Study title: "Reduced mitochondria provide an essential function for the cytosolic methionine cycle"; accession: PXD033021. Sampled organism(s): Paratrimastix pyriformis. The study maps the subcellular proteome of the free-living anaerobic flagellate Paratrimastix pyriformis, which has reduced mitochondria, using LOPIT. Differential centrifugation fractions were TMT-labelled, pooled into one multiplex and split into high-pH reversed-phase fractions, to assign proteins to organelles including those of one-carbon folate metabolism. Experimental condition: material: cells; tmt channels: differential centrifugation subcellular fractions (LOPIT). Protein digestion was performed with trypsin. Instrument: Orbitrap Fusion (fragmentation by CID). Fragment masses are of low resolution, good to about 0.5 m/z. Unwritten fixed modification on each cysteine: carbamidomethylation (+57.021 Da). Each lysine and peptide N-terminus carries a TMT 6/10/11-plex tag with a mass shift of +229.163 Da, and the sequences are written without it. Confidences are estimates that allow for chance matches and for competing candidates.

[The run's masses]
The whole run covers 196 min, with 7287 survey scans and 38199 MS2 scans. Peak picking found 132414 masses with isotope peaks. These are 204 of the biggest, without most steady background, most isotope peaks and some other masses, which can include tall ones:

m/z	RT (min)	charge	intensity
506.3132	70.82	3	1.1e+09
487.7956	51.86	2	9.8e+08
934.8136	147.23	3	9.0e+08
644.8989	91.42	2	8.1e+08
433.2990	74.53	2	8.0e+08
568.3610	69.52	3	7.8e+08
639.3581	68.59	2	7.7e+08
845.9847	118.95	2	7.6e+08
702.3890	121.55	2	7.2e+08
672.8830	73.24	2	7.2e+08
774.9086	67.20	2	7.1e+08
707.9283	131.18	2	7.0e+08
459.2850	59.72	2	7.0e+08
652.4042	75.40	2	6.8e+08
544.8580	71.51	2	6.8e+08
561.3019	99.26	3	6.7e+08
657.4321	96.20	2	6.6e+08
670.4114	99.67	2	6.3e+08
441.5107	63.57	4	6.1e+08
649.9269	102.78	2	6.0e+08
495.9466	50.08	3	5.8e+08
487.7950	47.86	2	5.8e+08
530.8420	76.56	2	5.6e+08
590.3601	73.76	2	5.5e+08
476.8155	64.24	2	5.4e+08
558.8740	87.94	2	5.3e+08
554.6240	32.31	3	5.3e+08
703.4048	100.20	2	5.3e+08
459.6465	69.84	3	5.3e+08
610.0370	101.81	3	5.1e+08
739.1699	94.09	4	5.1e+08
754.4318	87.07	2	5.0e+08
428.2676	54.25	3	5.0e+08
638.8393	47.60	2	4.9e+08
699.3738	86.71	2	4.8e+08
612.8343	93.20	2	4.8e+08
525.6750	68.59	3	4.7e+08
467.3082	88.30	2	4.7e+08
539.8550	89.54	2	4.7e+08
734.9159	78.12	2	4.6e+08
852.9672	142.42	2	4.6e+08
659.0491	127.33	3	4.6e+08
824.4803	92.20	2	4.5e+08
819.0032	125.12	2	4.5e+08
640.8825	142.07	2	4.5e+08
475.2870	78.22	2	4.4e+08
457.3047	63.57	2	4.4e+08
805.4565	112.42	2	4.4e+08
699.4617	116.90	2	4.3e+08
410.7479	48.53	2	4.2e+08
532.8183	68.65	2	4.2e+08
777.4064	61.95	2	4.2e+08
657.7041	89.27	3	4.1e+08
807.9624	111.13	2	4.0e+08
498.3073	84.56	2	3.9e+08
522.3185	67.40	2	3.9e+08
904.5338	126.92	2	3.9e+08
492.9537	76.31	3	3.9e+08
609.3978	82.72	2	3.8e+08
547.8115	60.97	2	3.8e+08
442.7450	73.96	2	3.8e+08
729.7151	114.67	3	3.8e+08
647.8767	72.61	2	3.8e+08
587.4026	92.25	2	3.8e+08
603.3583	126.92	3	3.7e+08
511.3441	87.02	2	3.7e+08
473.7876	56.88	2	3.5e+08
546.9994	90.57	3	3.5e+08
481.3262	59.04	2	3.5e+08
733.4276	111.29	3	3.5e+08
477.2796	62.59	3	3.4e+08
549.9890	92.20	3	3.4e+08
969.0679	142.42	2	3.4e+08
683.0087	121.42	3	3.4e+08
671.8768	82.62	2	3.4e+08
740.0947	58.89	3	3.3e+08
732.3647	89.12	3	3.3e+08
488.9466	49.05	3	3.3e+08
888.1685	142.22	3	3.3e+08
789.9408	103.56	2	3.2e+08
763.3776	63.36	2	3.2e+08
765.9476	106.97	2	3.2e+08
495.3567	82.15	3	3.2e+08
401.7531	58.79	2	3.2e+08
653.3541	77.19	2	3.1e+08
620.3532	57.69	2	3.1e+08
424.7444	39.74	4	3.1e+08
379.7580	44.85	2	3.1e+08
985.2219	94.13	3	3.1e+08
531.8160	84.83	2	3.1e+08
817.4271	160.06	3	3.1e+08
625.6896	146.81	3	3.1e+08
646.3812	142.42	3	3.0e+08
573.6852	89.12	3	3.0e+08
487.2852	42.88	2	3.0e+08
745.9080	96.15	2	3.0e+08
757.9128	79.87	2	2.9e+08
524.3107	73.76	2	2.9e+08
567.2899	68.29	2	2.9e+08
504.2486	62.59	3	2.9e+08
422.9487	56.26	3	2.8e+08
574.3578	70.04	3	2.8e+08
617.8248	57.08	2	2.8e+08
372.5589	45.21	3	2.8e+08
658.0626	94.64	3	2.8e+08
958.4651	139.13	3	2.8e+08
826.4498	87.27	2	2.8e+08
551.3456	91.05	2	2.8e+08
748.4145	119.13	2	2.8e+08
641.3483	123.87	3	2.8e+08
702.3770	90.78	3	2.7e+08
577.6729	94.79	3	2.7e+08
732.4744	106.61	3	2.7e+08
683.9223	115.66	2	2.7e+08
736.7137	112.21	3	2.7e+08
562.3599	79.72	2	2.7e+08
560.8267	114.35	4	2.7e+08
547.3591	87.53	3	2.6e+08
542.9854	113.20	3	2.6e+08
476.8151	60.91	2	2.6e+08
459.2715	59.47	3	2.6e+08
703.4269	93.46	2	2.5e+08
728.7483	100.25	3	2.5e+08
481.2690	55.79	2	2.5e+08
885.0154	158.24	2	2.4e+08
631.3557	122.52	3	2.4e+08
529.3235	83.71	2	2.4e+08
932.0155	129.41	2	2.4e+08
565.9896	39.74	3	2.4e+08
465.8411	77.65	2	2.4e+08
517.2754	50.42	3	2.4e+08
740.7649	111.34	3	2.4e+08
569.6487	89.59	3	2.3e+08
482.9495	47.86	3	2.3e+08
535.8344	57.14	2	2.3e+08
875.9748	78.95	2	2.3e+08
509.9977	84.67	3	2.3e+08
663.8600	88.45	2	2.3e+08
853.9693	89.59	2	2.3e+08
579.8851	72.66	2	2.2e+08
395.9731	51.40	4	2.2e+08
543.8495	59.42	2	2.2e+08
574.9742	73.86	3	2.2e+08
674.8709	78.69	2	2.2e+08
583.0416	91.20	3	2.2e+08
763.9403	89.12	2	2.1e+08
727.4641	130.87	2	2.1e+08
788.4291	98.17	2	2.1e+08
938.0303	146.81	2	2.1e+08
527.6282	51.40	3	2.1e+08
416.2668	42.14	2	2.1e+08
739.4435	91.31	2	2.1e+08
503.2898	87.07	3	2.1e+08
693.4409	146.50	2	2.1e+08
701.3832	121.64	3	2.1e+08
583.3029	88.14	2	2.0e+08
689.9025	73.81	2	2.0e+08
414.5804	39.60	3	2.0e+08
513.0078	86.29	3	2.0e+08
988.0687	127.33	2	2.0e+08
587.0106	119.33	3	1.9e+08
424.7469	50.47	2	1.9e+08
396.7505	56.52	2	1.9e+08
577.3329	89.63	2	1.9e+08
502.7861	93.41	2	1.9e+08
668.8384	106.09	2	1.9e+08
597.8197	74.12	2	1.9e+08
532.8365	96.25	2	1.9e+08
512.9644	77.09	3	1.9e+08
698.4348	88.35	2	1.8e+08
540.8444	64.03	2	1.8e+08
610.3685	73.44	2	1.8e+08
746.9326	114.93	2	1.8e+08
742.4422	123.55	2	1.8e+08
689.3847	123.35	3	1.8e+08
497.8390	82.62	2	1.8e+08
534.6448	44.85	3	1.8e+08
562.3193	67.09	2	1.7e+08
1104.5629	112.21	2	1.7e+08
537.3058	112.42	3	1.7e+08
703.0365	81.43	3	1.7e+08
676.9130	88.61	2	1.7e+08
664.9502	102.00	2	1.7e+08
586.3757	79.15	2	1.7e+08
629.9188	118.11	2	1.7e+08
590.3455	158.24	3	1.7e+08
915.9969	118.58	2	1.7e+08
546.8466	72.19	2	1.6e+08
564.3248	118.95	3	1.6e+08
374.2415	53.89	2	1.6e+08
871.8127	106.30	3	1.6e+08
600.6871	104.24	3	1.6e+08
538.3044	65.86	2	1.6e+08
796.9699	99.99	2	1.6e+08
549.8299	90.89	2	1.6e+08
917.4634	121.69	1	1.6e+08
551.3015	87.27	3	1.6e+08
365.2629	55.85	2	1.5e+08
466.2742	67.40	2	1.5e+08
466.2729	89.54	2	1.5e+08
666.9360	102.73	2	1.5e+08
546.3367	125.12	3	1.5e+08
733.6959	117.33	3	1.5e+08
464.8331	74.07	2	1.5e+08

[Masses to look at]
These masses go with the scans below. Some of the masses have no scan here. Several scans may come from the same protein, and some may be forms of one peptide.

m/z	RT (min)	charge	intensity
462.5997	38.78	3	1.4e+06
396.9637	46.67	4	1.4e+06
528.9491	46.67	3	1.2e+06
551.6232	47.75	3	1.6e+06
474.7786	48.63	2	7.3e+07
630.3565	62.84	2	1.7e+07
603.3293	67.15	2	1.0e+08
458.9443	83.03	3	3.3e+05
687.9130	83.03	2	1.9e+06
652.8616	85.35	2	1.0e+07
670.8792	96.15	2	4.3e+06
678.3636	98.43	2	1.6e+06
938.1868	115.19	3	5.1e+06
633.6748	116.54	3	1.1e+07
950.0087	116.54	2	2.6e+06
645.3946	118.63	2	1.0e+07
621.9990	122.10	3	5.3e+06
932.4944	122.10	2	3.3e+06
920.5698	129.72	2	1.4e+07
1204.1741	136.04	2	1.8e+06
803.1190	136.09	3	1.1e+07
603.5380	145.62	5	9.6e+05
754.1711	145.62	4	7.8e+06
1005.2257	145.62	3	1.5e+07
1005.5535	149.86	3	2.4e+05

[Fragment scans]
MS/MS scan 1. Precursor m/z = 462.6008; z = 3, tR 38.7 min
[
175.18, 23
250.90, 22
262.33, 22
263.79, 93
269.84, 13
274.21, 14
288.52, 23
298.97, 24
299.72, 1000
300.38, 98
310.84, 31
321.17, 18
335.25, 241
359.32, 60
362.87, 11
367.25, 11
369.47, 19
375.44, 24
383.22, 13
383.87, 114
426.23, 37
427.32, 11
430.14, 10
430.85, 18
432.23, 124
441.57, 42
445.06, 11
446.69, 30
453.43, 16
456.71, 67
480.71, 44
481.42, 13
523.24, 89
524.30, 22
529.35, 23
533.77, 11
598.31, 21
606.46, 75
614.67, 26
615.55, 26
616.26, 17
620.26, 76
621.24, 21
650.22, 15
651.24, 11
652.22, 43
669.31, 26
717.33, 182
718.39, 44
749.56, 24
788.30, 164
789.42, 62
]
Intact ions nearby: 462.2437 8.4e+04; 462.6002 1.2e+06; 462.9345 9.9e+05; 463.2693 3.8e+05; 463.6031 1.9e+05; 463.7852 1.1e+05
First choice: RPDAPPPPPGR
Estimated confidence: almost certain
From: RRM domain-containing protein (PAPYR_3030, A0ABQ8UNL8)
Assigned peaks: 175.18 -> y1, 426.23 -> y4, 523.24 -> y5, 262.33 -> y5^2+, 620.26 -> y6, 310.84 -> y6^2+, 717.33 -> y7, 359.32 -> y7^2+, 788.30 -> y8, 598.31 -> b3, 299.72 -> b3^2+, 669.31 -> b4, 335.25 -> b4^2+, 383.87 -> b5^2+, 432.23 -> b6^2+, 480.71 -> b7^2+, 529.35 -> b8^2+, 606.46 -> b10^2+, 427.32 -> y4 iso1, 524.30 -> y5 iso1, 621.24 -> y6 iso1, 718.39 -> y7 iso1, 789.42 -> y8 iso1

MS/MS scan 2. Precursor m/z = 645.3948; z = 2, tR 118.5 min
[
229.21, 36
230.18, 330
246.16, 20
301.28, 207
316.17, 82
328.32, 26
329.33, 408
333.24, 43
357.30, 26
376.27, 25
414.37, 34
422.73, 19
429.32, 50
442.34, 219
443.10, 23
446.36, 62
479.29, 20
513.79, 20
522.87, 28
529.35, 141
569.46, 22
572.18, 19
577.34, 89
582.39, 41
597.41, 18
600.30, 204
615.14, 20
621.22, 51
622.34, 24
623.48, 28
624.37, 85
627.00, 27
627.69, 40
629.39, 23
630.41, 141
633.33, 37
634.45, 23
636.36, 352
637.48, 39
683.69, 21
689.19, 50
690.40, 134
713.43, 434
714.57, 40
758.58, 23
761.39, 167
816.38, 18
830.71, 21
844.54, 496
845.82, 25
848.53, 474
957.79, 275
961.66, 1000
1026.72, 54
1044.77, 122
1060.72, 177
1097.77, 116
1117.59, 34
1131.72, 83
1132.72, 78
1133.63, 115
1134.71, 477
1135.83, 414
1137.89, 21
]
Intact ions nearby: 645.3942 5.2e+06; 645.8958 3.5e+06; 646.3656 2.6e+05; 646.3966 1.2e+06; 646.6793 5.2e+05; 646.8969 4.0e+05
First choice: VLSALMISAR
Estimated confidence: almost certain
From: Eukaryotic translation initiation factor 3 subunit D (PAPYR_12532, A0ABQ8U1R2)
Assigned peaks: 246.16 -> y2, 333.24 -> y3, 446.36 -> y4, 577.34 -> y5, 690.40 -> y6, 761.39 -> y7, 848.53 -> y8, 961.66 -> y9, 329.33 -> b1, 442.34 -> b2, 529.35 -> b3, 600.30 -> b4, 713.43 -> b5, 844.54 -> b6, 957.79 -> b7, 1044.77 -> b8, 229.21 -> y2-NH3, 316.17 -> y3-NH3, 429.32 -> y4-NH3, 582.39 -> b4-H2O, 1026.72 -> b8-H2O, 1097.77 -> b9-H2O, 301.28 -> a1, 414.37 -> a2, 636.36 -> prec-H2O^2+, 714.57 -> b5 iso1

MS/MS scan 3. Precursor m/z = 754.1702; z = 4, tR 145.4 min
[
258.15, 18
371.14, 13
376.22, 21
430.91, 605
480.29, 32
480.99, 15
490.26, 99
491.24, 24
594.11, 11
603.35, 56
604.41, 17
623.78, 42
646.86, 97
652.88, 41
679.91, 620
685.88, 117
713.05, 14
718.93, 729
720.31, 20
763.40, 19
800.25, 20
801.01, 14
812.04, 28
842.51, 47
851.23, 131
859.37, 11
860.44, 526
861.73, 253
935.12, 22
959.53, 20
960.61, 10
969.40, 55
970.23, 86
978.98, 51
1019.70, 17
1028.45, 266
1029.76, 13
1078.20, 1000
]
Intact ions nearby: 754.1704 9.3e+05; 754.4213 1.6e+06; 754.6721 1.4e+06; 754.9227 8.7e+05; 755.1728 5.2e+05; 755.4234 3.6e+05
First choice: EIGLWFRPEEITPASVVPCINK
Estimated confidence: almost certain
From: Nucleoside diphosphate kinase (PAPYR_7437, A0ABQ8UFF2)
Assigned peaks: 376.22 -> y1, 490.26 -> y2, 603.35 -> y3, 860.44 -> y5, 430.91 -> y5^2+, 480.29 -> y6^2+, 851.23 -> b12^2+, 935.12 -> b14^2+, 978.98 -> b15^2+, 1028.45 -> b16^2+, 969.40 -> b15-H2O^2+, 491.24 -> y2 iso1, 604.41 -> y3 iso1

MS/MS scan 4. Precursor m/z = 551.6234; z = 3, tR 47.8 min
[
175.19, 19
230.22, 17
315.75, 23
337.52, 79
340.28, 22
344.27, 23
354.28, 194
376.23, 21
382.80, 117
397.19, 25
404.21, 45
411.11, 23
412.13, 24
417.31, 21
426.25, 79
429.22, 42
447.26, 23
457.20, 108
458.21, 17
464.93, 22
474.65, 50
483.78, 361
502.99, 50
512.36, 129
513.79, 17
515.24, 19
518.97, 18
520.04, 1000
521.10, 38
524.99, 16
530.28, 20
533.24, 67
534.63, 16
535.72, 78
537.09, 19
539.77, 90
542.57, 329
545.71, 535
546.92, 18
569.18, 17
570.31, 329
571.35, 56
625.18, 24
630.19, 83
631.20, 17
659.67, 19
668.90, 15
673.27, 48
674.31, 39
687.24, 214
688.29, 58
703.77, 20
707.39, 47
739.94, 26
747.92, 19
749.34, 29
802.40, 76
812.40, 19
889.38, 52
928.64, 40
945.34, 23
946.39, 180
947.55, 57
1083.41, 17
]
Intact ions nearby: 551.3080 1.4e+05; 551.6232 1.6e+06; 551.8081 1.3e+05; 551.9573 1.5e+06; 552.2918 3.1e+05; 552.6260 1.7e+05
First choice: NLIHGSDGPESAAR
Estimated confidence: almost certain
From: Nucleoside diphosphate kinase (PAPYR_7437, A0ABQ8UFF2)
Assigned peaks: 404.21 -> y4, 533.24 -> y5, 630.19 -> y6, 315.75 -> y6^2+, 687.24 -> y7, 802.40 -> y8, 889.38 -> y9, 946.39 -> y10, 1083.41 -> y11, 542.57 -> y11^2+, 457.20 -> b2, 570.31 -> b3, 707.39 -> b4, 354.28 -> b4^2+, 382.80 -> b5^2+, 426.25 -> b6^2+, 483.78 -> b7^2+, 512.36 -> b8^2+, 625.18 -> b10^2+, 739.94 -> b13^2+, 429.22 -> a2, 545.71 -> prec-H2O^3+, 458.21 -> b2 iso1, 571.35 -> b3 iso1, 631.20 -> y6 iso1, 688.29 -> y7 iso1, 947.55 -> y10 iso1

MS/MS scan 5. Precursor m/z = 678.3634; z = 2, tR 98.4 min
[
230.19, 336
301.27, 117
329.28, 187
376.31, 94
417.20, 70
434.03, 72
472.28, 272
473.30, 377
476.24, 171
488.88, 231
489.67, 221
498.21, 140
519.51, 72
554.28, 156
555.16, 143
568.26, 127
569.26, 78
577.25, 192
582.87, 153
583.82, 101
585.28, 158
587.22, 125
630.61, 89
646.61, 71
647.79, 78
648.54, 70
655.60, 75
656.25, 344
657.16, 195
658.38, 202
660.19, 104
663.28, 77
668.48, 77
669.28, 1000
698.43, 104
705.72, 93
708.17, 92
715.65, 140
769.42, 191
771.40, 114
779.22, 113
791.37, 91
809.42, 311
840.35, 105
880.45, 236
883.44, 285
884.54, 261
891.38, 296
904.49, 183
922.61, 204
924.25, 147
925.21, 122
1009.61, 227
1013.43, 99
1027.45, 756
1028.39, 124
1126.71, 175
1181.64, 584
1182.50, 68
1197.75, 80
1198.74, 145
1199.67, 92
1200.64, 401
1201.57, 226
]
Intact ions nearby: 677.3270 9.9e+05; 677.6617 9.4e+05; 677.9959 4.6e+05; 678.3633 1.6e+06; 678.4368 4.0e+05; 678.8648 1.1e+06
First choice: VFTMTISGDR
Estimated confidence: almost certain
From: Mitotic checkpoint protein BUB3.1 (PAPYR_1510, A0ABQ8UUT2)
Assigned peaks: 648.54 -> y6, 880.45 -> y8, 1027.45 -> y9, 329.28 -> b1, 476.24 -> b2, 577.25 -> b3, 809.42 -> b5, 922.61 -> b6, 1009.61 -> b7, 1181.64 -> b9, 417.20 -> y4-NH3, 791.37 -> b5-H2O, 904.49 -> b6-H2O, 301.27 -> a1, 669.28 -> prec-H2O^2+, 1028.39 -> y9 iso1, 1182.50 -> b9 iso1

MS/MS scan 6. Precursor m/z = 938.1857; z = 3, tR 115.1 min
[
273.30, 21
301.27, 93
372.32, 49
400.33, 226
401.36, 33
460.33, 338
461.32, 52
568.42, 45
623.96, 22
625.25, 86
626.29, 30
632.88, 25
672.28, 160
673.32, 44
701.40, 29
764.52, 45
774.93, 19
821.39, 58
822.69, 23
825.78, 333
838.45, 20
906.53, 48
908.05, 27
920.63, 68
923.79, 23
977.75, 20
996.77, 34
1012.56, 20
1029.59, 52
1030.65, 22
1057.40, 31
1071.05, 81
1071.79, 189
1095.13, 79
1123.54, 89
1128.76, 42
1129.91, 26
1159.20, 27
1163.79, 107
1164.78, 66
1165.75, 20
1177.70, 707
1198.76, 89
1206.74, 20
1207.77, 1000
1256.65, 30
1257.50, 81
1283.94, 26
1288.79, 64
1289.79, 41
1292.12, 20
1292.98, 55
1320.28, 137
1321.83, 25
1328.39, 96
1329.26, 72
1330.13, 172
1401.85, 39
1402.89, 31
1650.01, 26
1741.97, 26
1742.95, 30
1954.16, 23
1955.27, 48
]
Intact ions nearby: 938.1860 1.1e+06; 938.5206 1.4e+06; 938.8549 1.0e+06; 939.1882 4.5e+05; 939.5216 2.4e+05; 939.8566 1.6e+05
First choice: AVPAGPVVQDTFLCVKPDGVER
Estimated confidence: almost certain
From: Nucleoside diphosphate kinase (PAPYR_7437, A0ABQ8UFF2)
Assigned peaks: 460.33 -> y4, 672.28 -> y6, 1029.59 -> y7, 1128.76 -> y8, 1288.79 -> y9, 1401.85 -> y10, 701.40 -> y10^2+, 1650.01 -> y12, 825.78 -> y12^2+, 996.77 -> y15^2+, 1123.54 -> y18^2+, 1256.65 -> y21^2+, 301.27 -> b1, 400.33 -> b2, 568.42 -> b4, 625.25 -> b5, 920.63 -> b8, 1163.79 -> b10, 632.88 -> b11^2+, 1071.05 -> b16^2+, 1012.56 -> y7-NH3, 623.96 -> b11-H2O^2+, 273.30 -> a1, 372.32 -> a2, 401.36 -> b2 iso1, 461.32 -> y4 iso1, 626.29 -> b5 iso1, 673.32 -> y6 iso1, 1129.91 -> y8 iso1, 1164.78 -> b10 iso1, 1289.79 -> y9 iso1, 1402.89 -> y10 iso1

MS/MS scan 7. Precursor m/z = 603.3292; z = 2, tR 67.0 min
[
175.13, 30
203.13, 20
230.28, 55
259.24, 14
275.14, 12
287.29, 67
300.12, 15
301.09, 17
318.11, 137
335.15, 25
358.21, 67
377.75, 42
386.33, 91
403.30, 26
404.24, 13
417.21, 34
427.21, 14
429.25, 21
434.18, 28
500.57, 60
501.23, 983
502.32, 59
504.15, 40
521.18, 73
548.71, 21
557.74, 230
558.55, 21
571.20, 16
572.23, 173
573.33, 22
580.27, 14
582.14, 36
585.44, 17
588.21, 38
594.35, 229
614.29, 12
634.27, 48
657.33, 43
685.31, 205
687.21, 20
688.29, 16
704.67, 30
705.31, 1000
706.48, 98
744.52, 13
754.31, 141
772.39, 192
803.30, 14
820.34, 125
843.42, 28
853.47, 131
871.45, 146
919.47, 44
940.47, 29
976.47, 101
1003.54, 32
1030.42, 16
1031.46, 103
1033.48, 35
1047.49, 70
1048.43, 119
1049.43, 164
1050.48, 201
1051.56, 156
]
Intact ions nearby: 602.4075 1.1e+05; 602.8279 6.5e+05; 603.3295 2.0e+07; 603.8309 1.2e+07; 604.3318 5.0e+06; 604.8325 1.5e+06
First choice: GVDAISVCR
Estimated confidence: almost certain
From: Nucleoside diphosphate kinase (PAPYR_7437, A0ABQ8UFF2)
Assigned peaks: 175.13 -> y1, 335.15 -> y2, 434.18 -> y3, 521.18 -> y4, 634.27 -> y5, 705.31 -> y6, 820.34 -> y7, 919.47 -> y8, 386.33 -> b2, 501.23 -> b3, 572.23 -> b4, 685.31 -> b5, 772.39 -> b6, 871.45 -> b7, 1031.46 -> b8, 417.21 -> y3-NH3, 504.15 -> y4-NH3, 754.31 -> b6-H2O, 853.47 -> b7-H2O, 358.21 -> a2, 657.33 -> a5, 843.42 -> a7, 1003.54 -> a8, 318.11 -> y2-NH3 or y5^2+, 594.35 -> prec-H2O^2+, 502.32 -> b3 iso1, 573.33 -> b4 iso1, 706.48 -> y6 iso1

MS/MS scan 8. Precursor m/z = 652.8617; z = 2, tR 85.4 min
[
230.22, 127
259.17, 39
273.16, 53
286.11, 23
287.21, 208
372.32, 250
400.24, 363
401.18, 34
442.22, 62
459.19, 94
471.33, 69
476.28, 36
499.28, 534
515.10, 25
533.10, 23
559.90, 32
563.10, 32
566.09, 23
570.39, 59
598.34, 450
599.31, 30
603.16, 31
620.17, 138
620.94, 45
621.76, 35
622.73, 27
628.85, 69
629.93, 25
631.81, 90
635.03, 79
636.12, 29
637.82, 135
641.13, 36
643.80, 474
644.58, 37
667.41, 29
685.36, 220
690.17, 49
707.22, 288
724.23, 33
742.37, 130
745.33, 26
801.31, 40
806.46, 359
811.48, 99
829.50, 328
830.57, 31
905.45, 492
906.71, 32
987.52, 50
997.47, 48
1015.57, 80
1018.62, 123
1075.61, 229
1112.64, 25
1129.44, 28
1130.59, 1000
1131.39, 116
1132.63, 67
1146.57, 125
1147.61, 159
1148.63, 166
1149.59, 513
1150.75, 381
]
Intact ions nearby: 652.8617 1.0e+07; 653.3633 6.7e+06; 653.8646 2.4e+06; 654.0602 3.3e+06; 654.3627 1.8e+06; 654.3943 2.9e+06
First choice: GIVVSGSWDR
Estimated confidence: almost certain
From: Mitotic checkpoint protein BUB3.1 (PAPYR_1510, A0ABQ8UUT2)
Assigned peaks: 476.28 -> y3, 563.10 -> y4, 620.17 -> y5, 707.22 -> y6, 806.46 -> y7, 905.45 -> y8, 1018.62 -> y9, 287.21 -> b1, 400.24 -> b2, 499.28 -> b3, 598.34 -> b4, 685.36 -> b5, 742.37 -> b6, 829.50 -> b7, 1015.57 -> b8, 1130.59 -> b9, 273.16 -> y2-NH3, 459.19 -> y3-NH3, 603.16 -> y5-NH3, 690.17 -> y6-NH3, 667.41 -> b5-H2O, 811.48 -> b7-H2O, 997.47 -> b8-H2O, 1112.64 -> b9-H2O, 259.17 -> a1, 372.32 -> a2, 471.33 -> a3, 570.39 -> a4, 987.52 -> a8, 643.80 -> prec-H2O^2+, 401.18 -> b2 iso1, 599.31 -> b4 iso1, 830.57 -> b7 iso1, 1131.39 -> b9 iso1

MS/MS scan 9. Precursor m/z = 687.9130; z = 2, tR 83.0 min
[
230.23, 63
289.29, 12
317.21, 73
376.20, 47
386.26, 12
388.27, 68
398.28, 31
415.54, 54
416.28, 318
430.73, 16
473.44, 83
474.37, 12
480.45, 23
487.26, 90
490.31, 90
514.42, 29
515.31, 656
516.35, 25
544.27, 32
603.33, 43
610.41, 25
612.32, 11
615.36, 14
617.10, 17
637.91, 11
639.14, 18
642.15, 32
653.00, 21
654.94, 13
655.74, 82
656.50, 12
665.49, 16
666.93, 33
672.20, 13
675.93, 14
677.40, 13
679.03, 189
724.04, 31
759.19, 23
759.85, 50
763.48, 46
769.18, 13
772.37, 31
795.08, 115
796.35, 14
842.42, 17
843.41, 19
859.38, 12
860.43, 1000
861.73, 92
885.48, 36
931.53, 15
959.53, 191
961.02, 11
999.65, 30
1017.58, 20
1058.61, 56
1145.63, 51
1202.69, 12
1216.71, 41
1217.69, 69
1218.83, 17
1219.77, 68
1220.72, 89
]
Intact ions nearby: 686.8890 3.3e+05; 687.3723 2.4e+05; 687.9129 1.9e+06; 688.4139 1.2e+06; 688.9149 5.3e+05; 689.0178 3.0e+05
Against scan 3, the neutral mass is about 1638.84 Da lighter. Recurring here: that scan's y1, y2, y3, y5 and y6^2+.
First choice: SVVPCINK
Estimated confidence: almost certain
From: Nucleoside diphosphate kinase (PAPYR_7437, A0ABQ8UFF2)
Assigned peaks: 376.20 -> y1, 490.31 -> y2, 603.33 -> y3, 763.48 -> y4, 860.43 -> y5, 959.53 -> y6, 480.45 -> y6^2+, 1058.61 -> y7, 317.21 -> b1, 416.28 -> b2, 515.31 -> b3, 772.37 -> b5, 885.48 -> b6, 999.65 -> b7, 398.28 -> b2-H2O, 388.27 -> a2, 487.26 -> a3, 679.03 -> prec-H2O^2+, 516.35 -> b3 iso1

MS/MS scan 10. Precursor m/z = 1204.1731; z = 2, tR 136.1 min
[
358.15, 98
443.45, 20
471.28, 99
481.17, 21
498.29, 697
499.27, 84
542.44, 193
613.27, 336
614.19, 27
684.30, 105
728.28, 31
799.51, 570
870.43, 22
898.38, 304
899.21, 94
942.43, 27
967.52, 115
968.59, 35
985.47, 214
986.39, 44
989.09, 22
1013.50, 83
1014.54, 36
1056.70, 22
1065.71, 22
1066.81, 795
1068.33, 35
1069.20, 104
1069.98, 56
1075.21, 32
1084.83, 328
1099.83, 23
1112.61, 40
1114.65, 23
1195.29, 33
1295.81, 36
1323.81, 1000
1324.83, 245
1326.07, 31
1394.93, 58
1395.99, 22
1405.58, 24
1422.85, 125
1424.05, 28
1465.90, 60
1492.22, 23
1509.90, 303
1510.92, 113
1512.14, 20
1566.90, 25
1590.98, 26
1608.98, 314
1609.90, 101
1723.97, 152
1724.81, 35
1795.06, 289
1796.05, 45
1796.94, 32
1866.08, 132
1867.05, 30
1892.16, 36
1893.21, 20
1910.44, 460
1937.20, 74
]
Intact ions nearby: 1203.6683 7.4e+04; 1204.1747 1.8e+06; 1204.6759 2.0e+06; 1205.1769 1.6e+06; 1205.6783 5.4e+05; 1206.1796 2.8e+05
First choice: QLAAADVSVPNVATLDDPIIR
Estimated confidence: almost certain
From: Eukaryotic translation initiation factor 3 subunit D (PAPYR_12532, A0ABQ8U1R2)
Assigned peaks: 498.29 -> y4, 728.28 -> y6, 942.43 -> y8, 1013.50 -> y9, 1112.61 -> y10, 1323.81 -> y12, 1422.85 -> y13, 1509.90 -> y14, 1608.98 -> y15, 1723.97 -> y16, 1866.08 -> y18, 1937.20 -> y19, 358.15 -> b1, 471.28 -> b2, 542.44 -> b3, 684.30 -> b5, 799.51 -> b6, 985.47 -> b8, 1084.83 -> b9, 1295.81 -> b11, 1394.93 -> b12, 1465.90 -> b13, 1566.90 -> b14, 1590.98 -> y15-H2O, 967.52 -> b8-H2O, 1066.81 -> b9-H2O, 1892.16 -> b17-H2O, 443.45 -> a2, 1056.70 -> a9, 613.27 -> y5 or b4, 898.38 -> b7 or y17^2+, 1795.06 -> y17 or b16, 1195.29 -> prec-H2O^2+, 499.27 -> y4 iso1, 986.39 -> b8 iso1, 1014.54 -> y9 iso1, 1324.83 -> y12 iso1, 1395.99 -> b12 iso1, 1510.92 -> y14 iso1, 1609.90 -> y15 iso1, 1724.81 -> y16 iso1, 1867.05 -> y18 iso1, 1893.21 -> b17-H2O iso1

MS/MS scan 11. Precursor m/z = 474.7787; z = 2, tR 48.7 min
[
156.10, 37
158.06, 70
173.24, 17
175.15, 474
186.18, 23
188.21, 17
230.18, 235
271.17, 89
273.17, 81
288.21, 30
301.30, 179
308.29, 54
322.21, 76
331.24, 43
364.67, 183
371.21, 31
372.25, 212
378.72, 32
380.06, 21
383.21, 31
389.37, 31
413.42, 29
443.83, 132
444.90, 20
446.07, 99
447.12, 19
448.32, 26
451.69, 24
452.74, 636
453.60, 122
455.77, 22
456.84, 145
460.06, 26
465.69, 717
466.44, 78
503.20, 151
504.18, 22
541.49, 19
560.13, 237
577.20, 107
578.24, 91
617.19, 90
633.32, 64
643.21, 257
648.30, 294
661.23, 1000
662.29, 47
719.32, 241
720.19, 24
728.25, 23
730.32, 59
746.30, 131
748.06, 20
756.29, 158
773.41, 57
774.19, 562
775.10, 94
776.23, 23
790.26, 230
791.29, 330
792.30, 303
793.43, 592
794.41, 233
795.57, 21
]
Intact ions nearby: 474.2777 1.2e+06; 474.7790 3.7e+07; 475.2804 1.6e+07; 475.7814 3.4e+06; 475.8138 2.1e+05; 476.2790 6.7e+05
First choice: AAMGTIR
Estimated confidence: highly likely
From: Nucleoside diphosphate kinase (PAPYR_7437, A0ABQ8UFF2)
Assigned peaks: 175.15 -> y1, 288.21 -> y2, 389.37 -> y3, 446.07 -> y4, 577.20 -> y5, 648.30 -> y6, 301.30 -> b1, 372.25 -> b2, 503.20 -> b3, 560.13 -> b4, 661.23 -> b5, 774.19 -> b6, 158.06 -> y1-NH3, 271.17 -> y2-NH3, 371.21 -> y3-H2O, 643.21 -> b5-H2O, 756.29 -> b6-H2O, 273.17 -> a1, 633.32 -> a5, 465.69 -> prec-H2O^2+, 447.12 -> y4 iso1, 504.18 -> b3 iso1, 662.29 -> b5 iso1, 775.10 -> b6 iso1

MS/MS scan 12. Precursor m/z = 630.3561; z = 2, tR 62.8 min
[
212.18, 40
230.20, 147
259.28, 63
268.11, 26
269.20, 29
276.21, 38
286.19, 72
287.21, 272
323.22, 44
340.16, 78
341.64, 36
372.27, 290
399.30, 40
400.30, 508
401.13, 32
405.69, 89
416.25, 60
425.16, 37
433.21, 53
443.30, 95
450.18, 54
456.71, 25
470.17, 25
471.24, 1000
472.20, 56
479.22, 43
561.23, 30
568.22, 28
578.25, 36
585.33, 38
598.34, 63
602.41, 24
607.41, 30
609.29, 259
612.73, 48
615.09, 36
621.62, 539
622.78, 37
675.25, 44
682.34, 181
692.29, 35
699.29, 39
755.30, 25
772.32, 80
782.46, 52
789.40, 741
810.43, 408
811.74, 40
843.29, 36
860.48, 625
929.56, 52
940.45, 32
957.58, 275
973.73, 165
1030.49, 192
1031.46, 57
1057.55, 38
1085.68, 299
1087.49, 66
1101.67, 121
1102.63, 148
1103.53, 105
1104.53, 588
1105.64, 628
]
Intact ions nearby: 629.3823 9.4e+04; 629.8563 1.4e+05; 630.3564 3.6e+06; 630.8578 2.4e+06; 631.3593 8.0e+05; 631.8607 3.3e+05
First choice: GIAPNQFQR
Estimated confidence: almost certain
From: Eukaryotic translation initiation factor 3 subunit D (PAPYR_12532, A0ABQ8U1R2)
Assigned peaks: 450.18 -> y3, 578.25 -> y4, 692.29 -> y5, 789.40 -> y6, 860.48 -> y7, 973.73 -> y8, 287.21 -> b1, 400.30 -> b2, 471.24 -> b3, 682.34 -> b5, 810.43 -> b6, 957.58 -> b7, 1085.68 -> b8, 286.19 -> y2-NH3, 433.21 -> y3-NH3, 561.23 -> y4-NH3, 675.25 -> y5-NH3, 772.32 -> y6-NH3, 940.45 -> b7-NH3, 259.28 -> a1, 372.27 -> a2, 443.30 -> a3, 782.46 -> a6, 929.56 -> a7, 621.62 -> prec-H2O^2+, 401.13 -> b2 iso1, 472.20 -> b3 iso1

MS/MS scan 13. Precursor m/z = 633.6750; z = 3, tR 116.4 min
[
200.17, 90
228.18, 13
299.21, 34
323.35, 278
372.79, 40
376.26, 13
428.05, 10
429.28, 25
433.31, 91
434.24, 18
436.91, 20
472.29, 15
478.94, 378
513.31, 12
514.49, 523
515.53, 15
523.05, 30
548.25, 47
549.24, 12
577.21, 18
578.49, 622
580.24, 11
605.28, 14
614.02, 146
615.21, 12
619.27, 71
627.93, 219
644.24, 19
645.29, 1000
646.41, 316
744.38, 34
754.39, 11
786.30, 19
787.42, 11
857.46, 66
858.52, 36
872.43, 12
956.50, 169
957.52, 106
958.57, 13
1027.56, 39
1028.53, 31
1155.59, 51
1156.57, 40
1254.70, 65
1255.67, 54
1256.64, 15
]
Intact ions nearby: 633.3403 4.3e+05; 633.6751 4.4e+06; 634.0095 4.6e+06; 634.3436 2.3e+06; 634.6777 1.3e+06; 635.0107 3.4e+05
First choice: MYFDAVAQVPDGK
Estimated confidence: almost certain
From: Eukaryotic translation initiation factor 3 subunit D (PAPYR_12532, A0ABQ8U1R2)
Assigned peaks: 376.26 -> y1, 433.31 -> y2, 548.25 -> y3, 645.29 -> y4, 323.35 -> y4^2+, 744.38 -> y5, 372.79 -> y5^2+, 436.91 -> y6^2+, 857.46 -> b5, 429.28 -> b5^2+, 956.50 -> b6, 478.94 -> b6^2+, 1027.56 -> b7, 514.49 -> b7^2+, 1155.59 -> b8, 578.49 -> b8^2+, 1254.70 -> b9, 434.24 -> y2 iso1, 549.24 -> y3 iso1, 646.41 -> y4 iso1, 858.52 -> b5 iso1, 957.52 -> b6 iso1, 1028.53 -> b7 iso1, 1156.57 -> b8 iso1, 1255.67 -> b9 iso1

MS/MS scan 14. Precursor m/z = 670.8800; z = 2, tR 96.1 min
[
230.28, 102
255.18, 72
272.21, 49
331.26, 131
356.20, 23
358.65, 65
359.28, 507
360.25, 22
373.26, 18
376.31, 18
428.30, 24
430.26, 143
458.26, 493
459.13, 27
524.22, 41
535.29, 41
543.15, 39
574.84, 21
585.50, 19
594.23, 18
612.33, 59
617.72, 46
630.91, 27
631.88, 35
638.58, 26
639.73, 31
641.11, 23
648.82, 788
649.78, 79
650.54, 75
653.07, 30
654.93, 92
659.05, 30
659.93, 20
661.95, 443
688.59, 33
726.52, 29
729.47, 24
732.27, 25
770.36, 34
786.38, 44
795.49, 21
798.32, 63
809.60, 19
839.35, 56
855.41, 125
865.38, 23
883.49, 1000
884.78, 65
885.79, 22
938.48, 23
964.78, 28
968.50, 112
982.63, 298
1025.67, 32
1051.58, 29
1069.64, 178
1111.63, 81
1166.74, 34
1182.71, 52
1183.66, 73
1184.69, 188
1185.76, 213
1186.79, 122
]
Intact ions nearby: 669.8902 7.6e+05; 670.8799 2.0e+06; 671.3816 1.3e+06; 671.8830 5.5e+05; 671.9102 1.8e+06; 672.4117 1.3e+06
First choice: EVPGWGLTPR
Estimated confidence: almost certain
From: RRM domain-containing protein (PAPYR_3030, A0ABQ8UNL8)
Assigned peaks: 373.26 -> y3, 729.47 -> y6, 786.38 -> y7, 883.49 -> y8, 982.63 -> y9, 359.28 -> b1, 458.26 -> b2, 612.33 -> b4, 798.32 -> b5, 855.41 -> b6, 968.50 -> b7, 1069.64 -> b8, 1166.74 -> b9, 255.18 -> y2-NH3, 865.38 -> y8-H2O, 594.23 -> b4-H2O, 1051.58 -> b8-H2O, 331.26 -> a1, 430.26 -> a2, 661.95 -> prec-H2O^2+, 360.25 -> b1 iso1, 459.13 -> b2 iso1

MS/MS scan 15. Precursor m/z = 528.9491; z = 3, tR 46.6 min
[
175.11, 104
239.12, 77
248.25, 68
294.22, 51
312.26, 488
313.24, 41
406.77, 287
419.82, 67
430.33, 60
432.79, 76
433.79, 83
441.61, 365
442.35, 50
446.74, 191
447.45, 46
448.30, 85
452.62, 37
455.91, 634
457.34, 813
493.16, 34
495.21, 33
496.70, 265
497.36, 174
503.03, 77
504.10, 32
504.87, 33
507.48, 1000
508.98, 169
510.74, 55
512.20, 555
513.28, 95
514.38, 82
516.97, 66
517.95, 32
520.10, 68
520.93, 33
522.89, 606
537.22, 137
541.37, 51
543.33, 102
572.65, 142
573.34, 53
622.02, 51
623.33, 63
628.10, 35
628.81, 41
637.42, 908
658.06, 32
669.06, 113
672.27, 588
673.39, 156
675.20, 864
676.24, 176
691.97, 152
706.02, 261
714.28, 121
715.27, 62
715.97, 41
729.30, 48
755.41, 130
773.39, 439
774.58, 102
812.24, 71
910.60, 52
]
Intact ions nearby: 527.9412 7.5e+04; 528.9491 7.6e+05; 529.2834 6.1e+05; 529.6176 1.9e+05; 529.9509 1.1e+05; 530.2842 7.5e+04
First choice: SLIETHYAEHR
Estimated confidence: almost certain
From: Nucleoside diphosphate kinase (PAPYR_7437, A0ABQ8UFF2)
Assigned peaks: 175.11 -> y1, 312.26 -> y2, 512.20 -> y4, 675.20 -> y5, 812.24 -> y6, 406.77 -> y6^2+, 457.34 -> y7^2+, 430.33 -> b2, 543.33 -> b3, 672.27 -> b4, 773.39 -> b5, 910.60 -> b6, 455.91 -> b6^2+, 537.22 -> b7^2+, 572.65 -> b8^2+, 637.42 -> b9^2+, 706.02 -> b10^2+, 495.21 -> y4-NH3, 448.30 -> y7-H2O^2+, 755.41 -> b5-H2O, 446.74 -> b6-H2O^2+, 522.89 -> prec-H2O^3+, 513.28 -> y4 iso1, 673.39 -> b4 iso1, 676.24 -> y5 iso1, 774.58 -> b5 iso1

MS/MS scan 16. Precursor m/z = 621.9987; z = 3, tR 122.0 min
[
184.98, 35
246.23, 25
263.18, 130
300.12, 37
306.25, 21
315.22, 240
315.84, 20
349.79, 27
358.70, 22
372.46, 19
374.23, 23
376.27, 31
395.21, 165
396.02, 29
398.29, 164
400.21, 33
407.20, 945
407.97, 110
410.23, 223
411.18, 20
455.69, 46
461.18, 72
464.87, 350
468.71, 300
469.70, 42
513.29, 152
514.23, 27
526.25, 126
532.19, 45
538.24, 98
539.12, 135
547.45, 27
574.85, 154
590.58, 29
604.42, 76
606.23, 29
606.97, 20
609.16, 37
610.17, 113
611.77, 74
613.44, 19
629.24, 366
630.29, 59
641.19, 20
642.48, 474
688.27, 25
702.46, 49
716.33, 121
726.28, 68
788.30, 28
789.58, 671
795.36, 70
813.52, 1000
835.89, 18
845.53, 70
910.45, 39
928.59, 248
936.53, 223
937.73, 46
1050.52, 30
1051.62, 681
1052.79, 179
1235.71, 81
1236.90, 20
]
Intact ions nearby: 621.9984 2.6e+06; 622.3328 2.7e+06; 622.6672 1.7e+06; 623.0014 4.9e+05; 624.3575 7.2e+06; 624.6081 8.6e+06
First choice: VAIEFFDPSPASQAR
Estimated confidence: almost certain
From: Mitotic checkpoint protein BUB3.1 (PAPYR_1510, A0ABQ8UUT2)
Assigned peaks: 246.23 -> y2, 374.23 -> y3, 461.18 -> y4, 532.19 -> y5, 629.24 -> y6, 315.22 -> y6^2+, 716.33 -> y7, 358.70 -> y7^2+, 813.52 -> y8, 407.20 -> y8^2+, 928.59 -> y9, 464.87 -> y9^2+, 538.24 -> y10^2+, 611.77 -> y11^2+, 400.21 -> b2, 513.29 -> b3, 642.48 -> b4, 789.58 -> b5, 395.21 -> b5^2+, 936.53 -> b6, 1051.62 -> b7, 526.25 -> b7^2+, 574.85 -> b8^2+, 1235.71 -> b9, 702.46 -> b11^2+, 845.53 -> b14^2+, 349.79 -> y7-H2O^2+, 398.29 -> y8-H2O^2+, 910.45 -> y9-H2O, 630.29 -> y6 iso1, 937.73 -> b6 iso1, 1052.79 -> b7 iso1, 1236.90 -> b9 iso1

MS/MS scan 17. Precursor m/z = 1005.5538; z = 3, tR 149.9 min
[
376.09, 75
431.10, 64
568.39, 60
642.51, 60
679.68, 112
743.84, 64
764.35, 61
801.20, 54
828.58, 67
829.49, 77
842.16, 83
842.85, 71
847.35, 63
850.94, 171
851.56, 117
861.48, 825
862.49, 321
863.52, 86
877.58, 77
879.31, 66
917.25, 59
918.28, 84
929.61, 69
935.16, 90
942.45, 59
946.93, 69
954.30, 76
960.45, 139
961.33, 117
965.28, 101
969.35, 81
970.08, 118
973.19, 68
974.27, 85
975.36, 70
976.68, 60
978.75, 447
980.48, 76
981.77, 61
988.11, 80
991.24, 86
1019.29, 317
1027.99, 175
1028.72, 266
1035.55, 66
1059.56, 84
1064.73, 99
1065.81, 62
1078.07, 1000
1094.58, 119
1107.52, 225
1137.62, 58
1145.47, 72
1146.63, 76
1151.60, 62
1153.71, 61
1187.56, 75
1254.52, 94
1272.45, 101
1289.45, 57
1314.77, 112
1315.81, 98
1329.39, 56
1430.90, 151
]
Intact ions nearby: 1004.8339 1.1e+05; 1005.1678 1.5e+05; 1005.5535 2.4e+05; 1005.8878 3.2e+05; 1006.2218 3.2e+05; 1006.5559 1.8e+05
Relative to scan 3, the neutral mass is about 0.99 Da heavier. The peaks in common include scan 3's b12^2+, b14^2+, b15^2+, b16^2+ and y1.
First choice: EIGLWFRPEEITPASVVPCIN(deam)K
Estimated confidence: highly likely
From: Nucleoside diphosphate kinase (PAPYR_7437, A0ABQ8UFF2)
Assigned peaks: 376.09 -> y1, 764.35 -> y4, 861.48 -> y5, 960.45 -> y6, 1059.56 -> y7, 1146.63 -> y8, 1314.77 -> y10, 1094.58 -> y17^2+, 1272.45 -> y20^2+, 642.51 -> b4, 828.58 -> b5, 679.68 -> b9^2+, 850.94 -> b12^2+, 935.16 -> b14^2+, 978.75 -> b15^2+, 1027.99 -> b16^2+, 1078.07 -> b17^2+, 842.16 -> b12-H2O^2+, 1019.29 -> b16-H2O^2+, 862.49 -> y5 iso1, 1315.81 -> y10 iso1

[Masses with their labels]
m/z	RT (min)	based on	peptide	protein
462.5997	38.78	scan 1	RPDAPPPPPGR	RRM domain-containing protein (A0ABQ8UNL8)
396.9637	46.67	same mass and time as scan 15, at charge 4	SLIETHYAEHR	Nucleoside diphosphate kinase (A0ABQ8UFF2)
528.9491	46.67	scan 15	SLIETHYAEHR	Nucleoside diphosphate kinase (A0ABQ8UFF2)
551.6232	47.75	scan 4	NLIHGSDGPESAAR	Nucleoside diphosphate kinase (A0ABQ8UFF2)
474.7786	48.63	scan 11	AAMGTIR	Nucleoside diphosphate kinase (A0ABQ8UFF2)
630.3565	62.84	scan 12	GIAPNQFQR	Eukaryotic translation initiation factor 3 subunit D (A0ABQ8U1R2)
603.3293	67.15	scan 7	GVDAISVCR	Nucleoside diphosphate kinase (A0ABQ8UFF2)
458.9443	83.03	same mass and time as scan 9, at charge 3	SVVPCINK	Nucleoside diphosphate kinase (A0ABQ8UFF2)
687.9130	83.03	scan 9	SVVPCINK	Nucleoside diphosphate kinase (A0ABQ8UFF2)
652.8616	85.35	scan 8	GIVVSGSWDR	Mitotic checkpoint protein BUB3.1 (A0ABQ8UUT2)
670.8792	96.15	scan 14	EVPGWGLTPR	RRM domain-containing protein (A0ABQ8UNL8)
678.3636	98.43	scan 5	VFTMTISGDR	Mitotic checkpoint protein BUB3.1 (A0ABQ8UUT2)
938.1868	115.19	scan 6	AVPAGPVVQDTFLCVKPDGVER	Nucleoside diphosphate kinase (A0ABQ8UFF2)
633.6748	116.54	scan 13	MYFDAVAQVPDGK	Eukaryotic translation initiation factor 3 subunit D (A0ABQ8U1R2)
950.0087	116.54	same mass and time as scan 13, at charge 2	MYFDAVAQVPDGK	Eukaryotic translation initiation factor 3 subunit D (A0ABQ8U1R2)
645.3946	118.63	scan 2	VLSALMISAR	Eukaryotic translation initiation factor 3 subunit D (A0ABQ8U1R2)
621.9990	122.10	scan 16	VAIEFFDPSPASQAR	Mitotic checkpoint protein BUB3.1 (A0ABQ8UUT2)
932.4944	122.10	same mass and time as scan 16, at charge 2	VAIEFFDPSPASQAR	Mitotic checkpoint protein BUB3.1 (A0ABQ8UUT2)
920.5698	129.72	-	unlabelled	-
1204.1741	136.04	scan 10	QLAAADVSVPNVATLDDPIIR	Eukaryotic translation initiation factor 3 subunit D (A0ABQ8U1R2)
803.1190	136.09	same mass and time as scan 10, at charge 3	QLAAADVSVPNVATLDDPIIR	Eukaryotic translation initiation factor 3 subunit D (A0ABQ8U1R2)
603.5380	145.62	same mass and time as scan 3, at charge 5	EIGLWFRPEEITPASVVPCINK	Nucleoside diphosphate kinase (A0ABQ8UFF2)
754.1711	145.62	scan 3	EIGLWFRPEEITPASVVPCINK	Nucleoside diphosphate kinase (A0ABQ8UFF2)
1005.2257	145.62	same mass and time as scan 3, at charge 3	EIGLWFRPEEITPASVVPCINK	Nucleoside diphosphate kinase (A0ABQ8UFF2)
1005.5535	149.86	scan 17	EIGLWFRPEEITPASVVPCIN(deam)K	Nucleoside diphosphate kinase (A0ABQ8UFF2)

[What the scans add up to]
- Scans 1 and 14: 2 peptides of RRM domain-containing protein (PAPYR_3030, A0ABQ8UNL8). These scans cover residues 173-183 and 271-280 of its 1155 residues.
- Scans 2, 10, 12 and 13: 4 peptides of Eukaryotic translation initiation factor 3 subunit D (PAPYR_12532, A0ABQ8U1R2). These scans cover residues 126-134, 209-229, 247-256 and 478-490 of its 531 residues.
- Scans 3, 4, 6, 7, 9, 11, 15 and 17: 7 peptides of Nucleoside diphosphate kinase (PAPYR_7437, A0ABQ8UFF2). These scans cover residues 9-30, 58-68, 92-100, 111-117 and 127-162 of its 166 residues.
- Scans 5, 8 and 16: 3 peptides of Mitotic checkpoint protein BUB3.1 (PAPYR_1510, A0ABQ8UUT2). These scans cover residues 105-114, 136-145 and 199-213 of its 412 residues.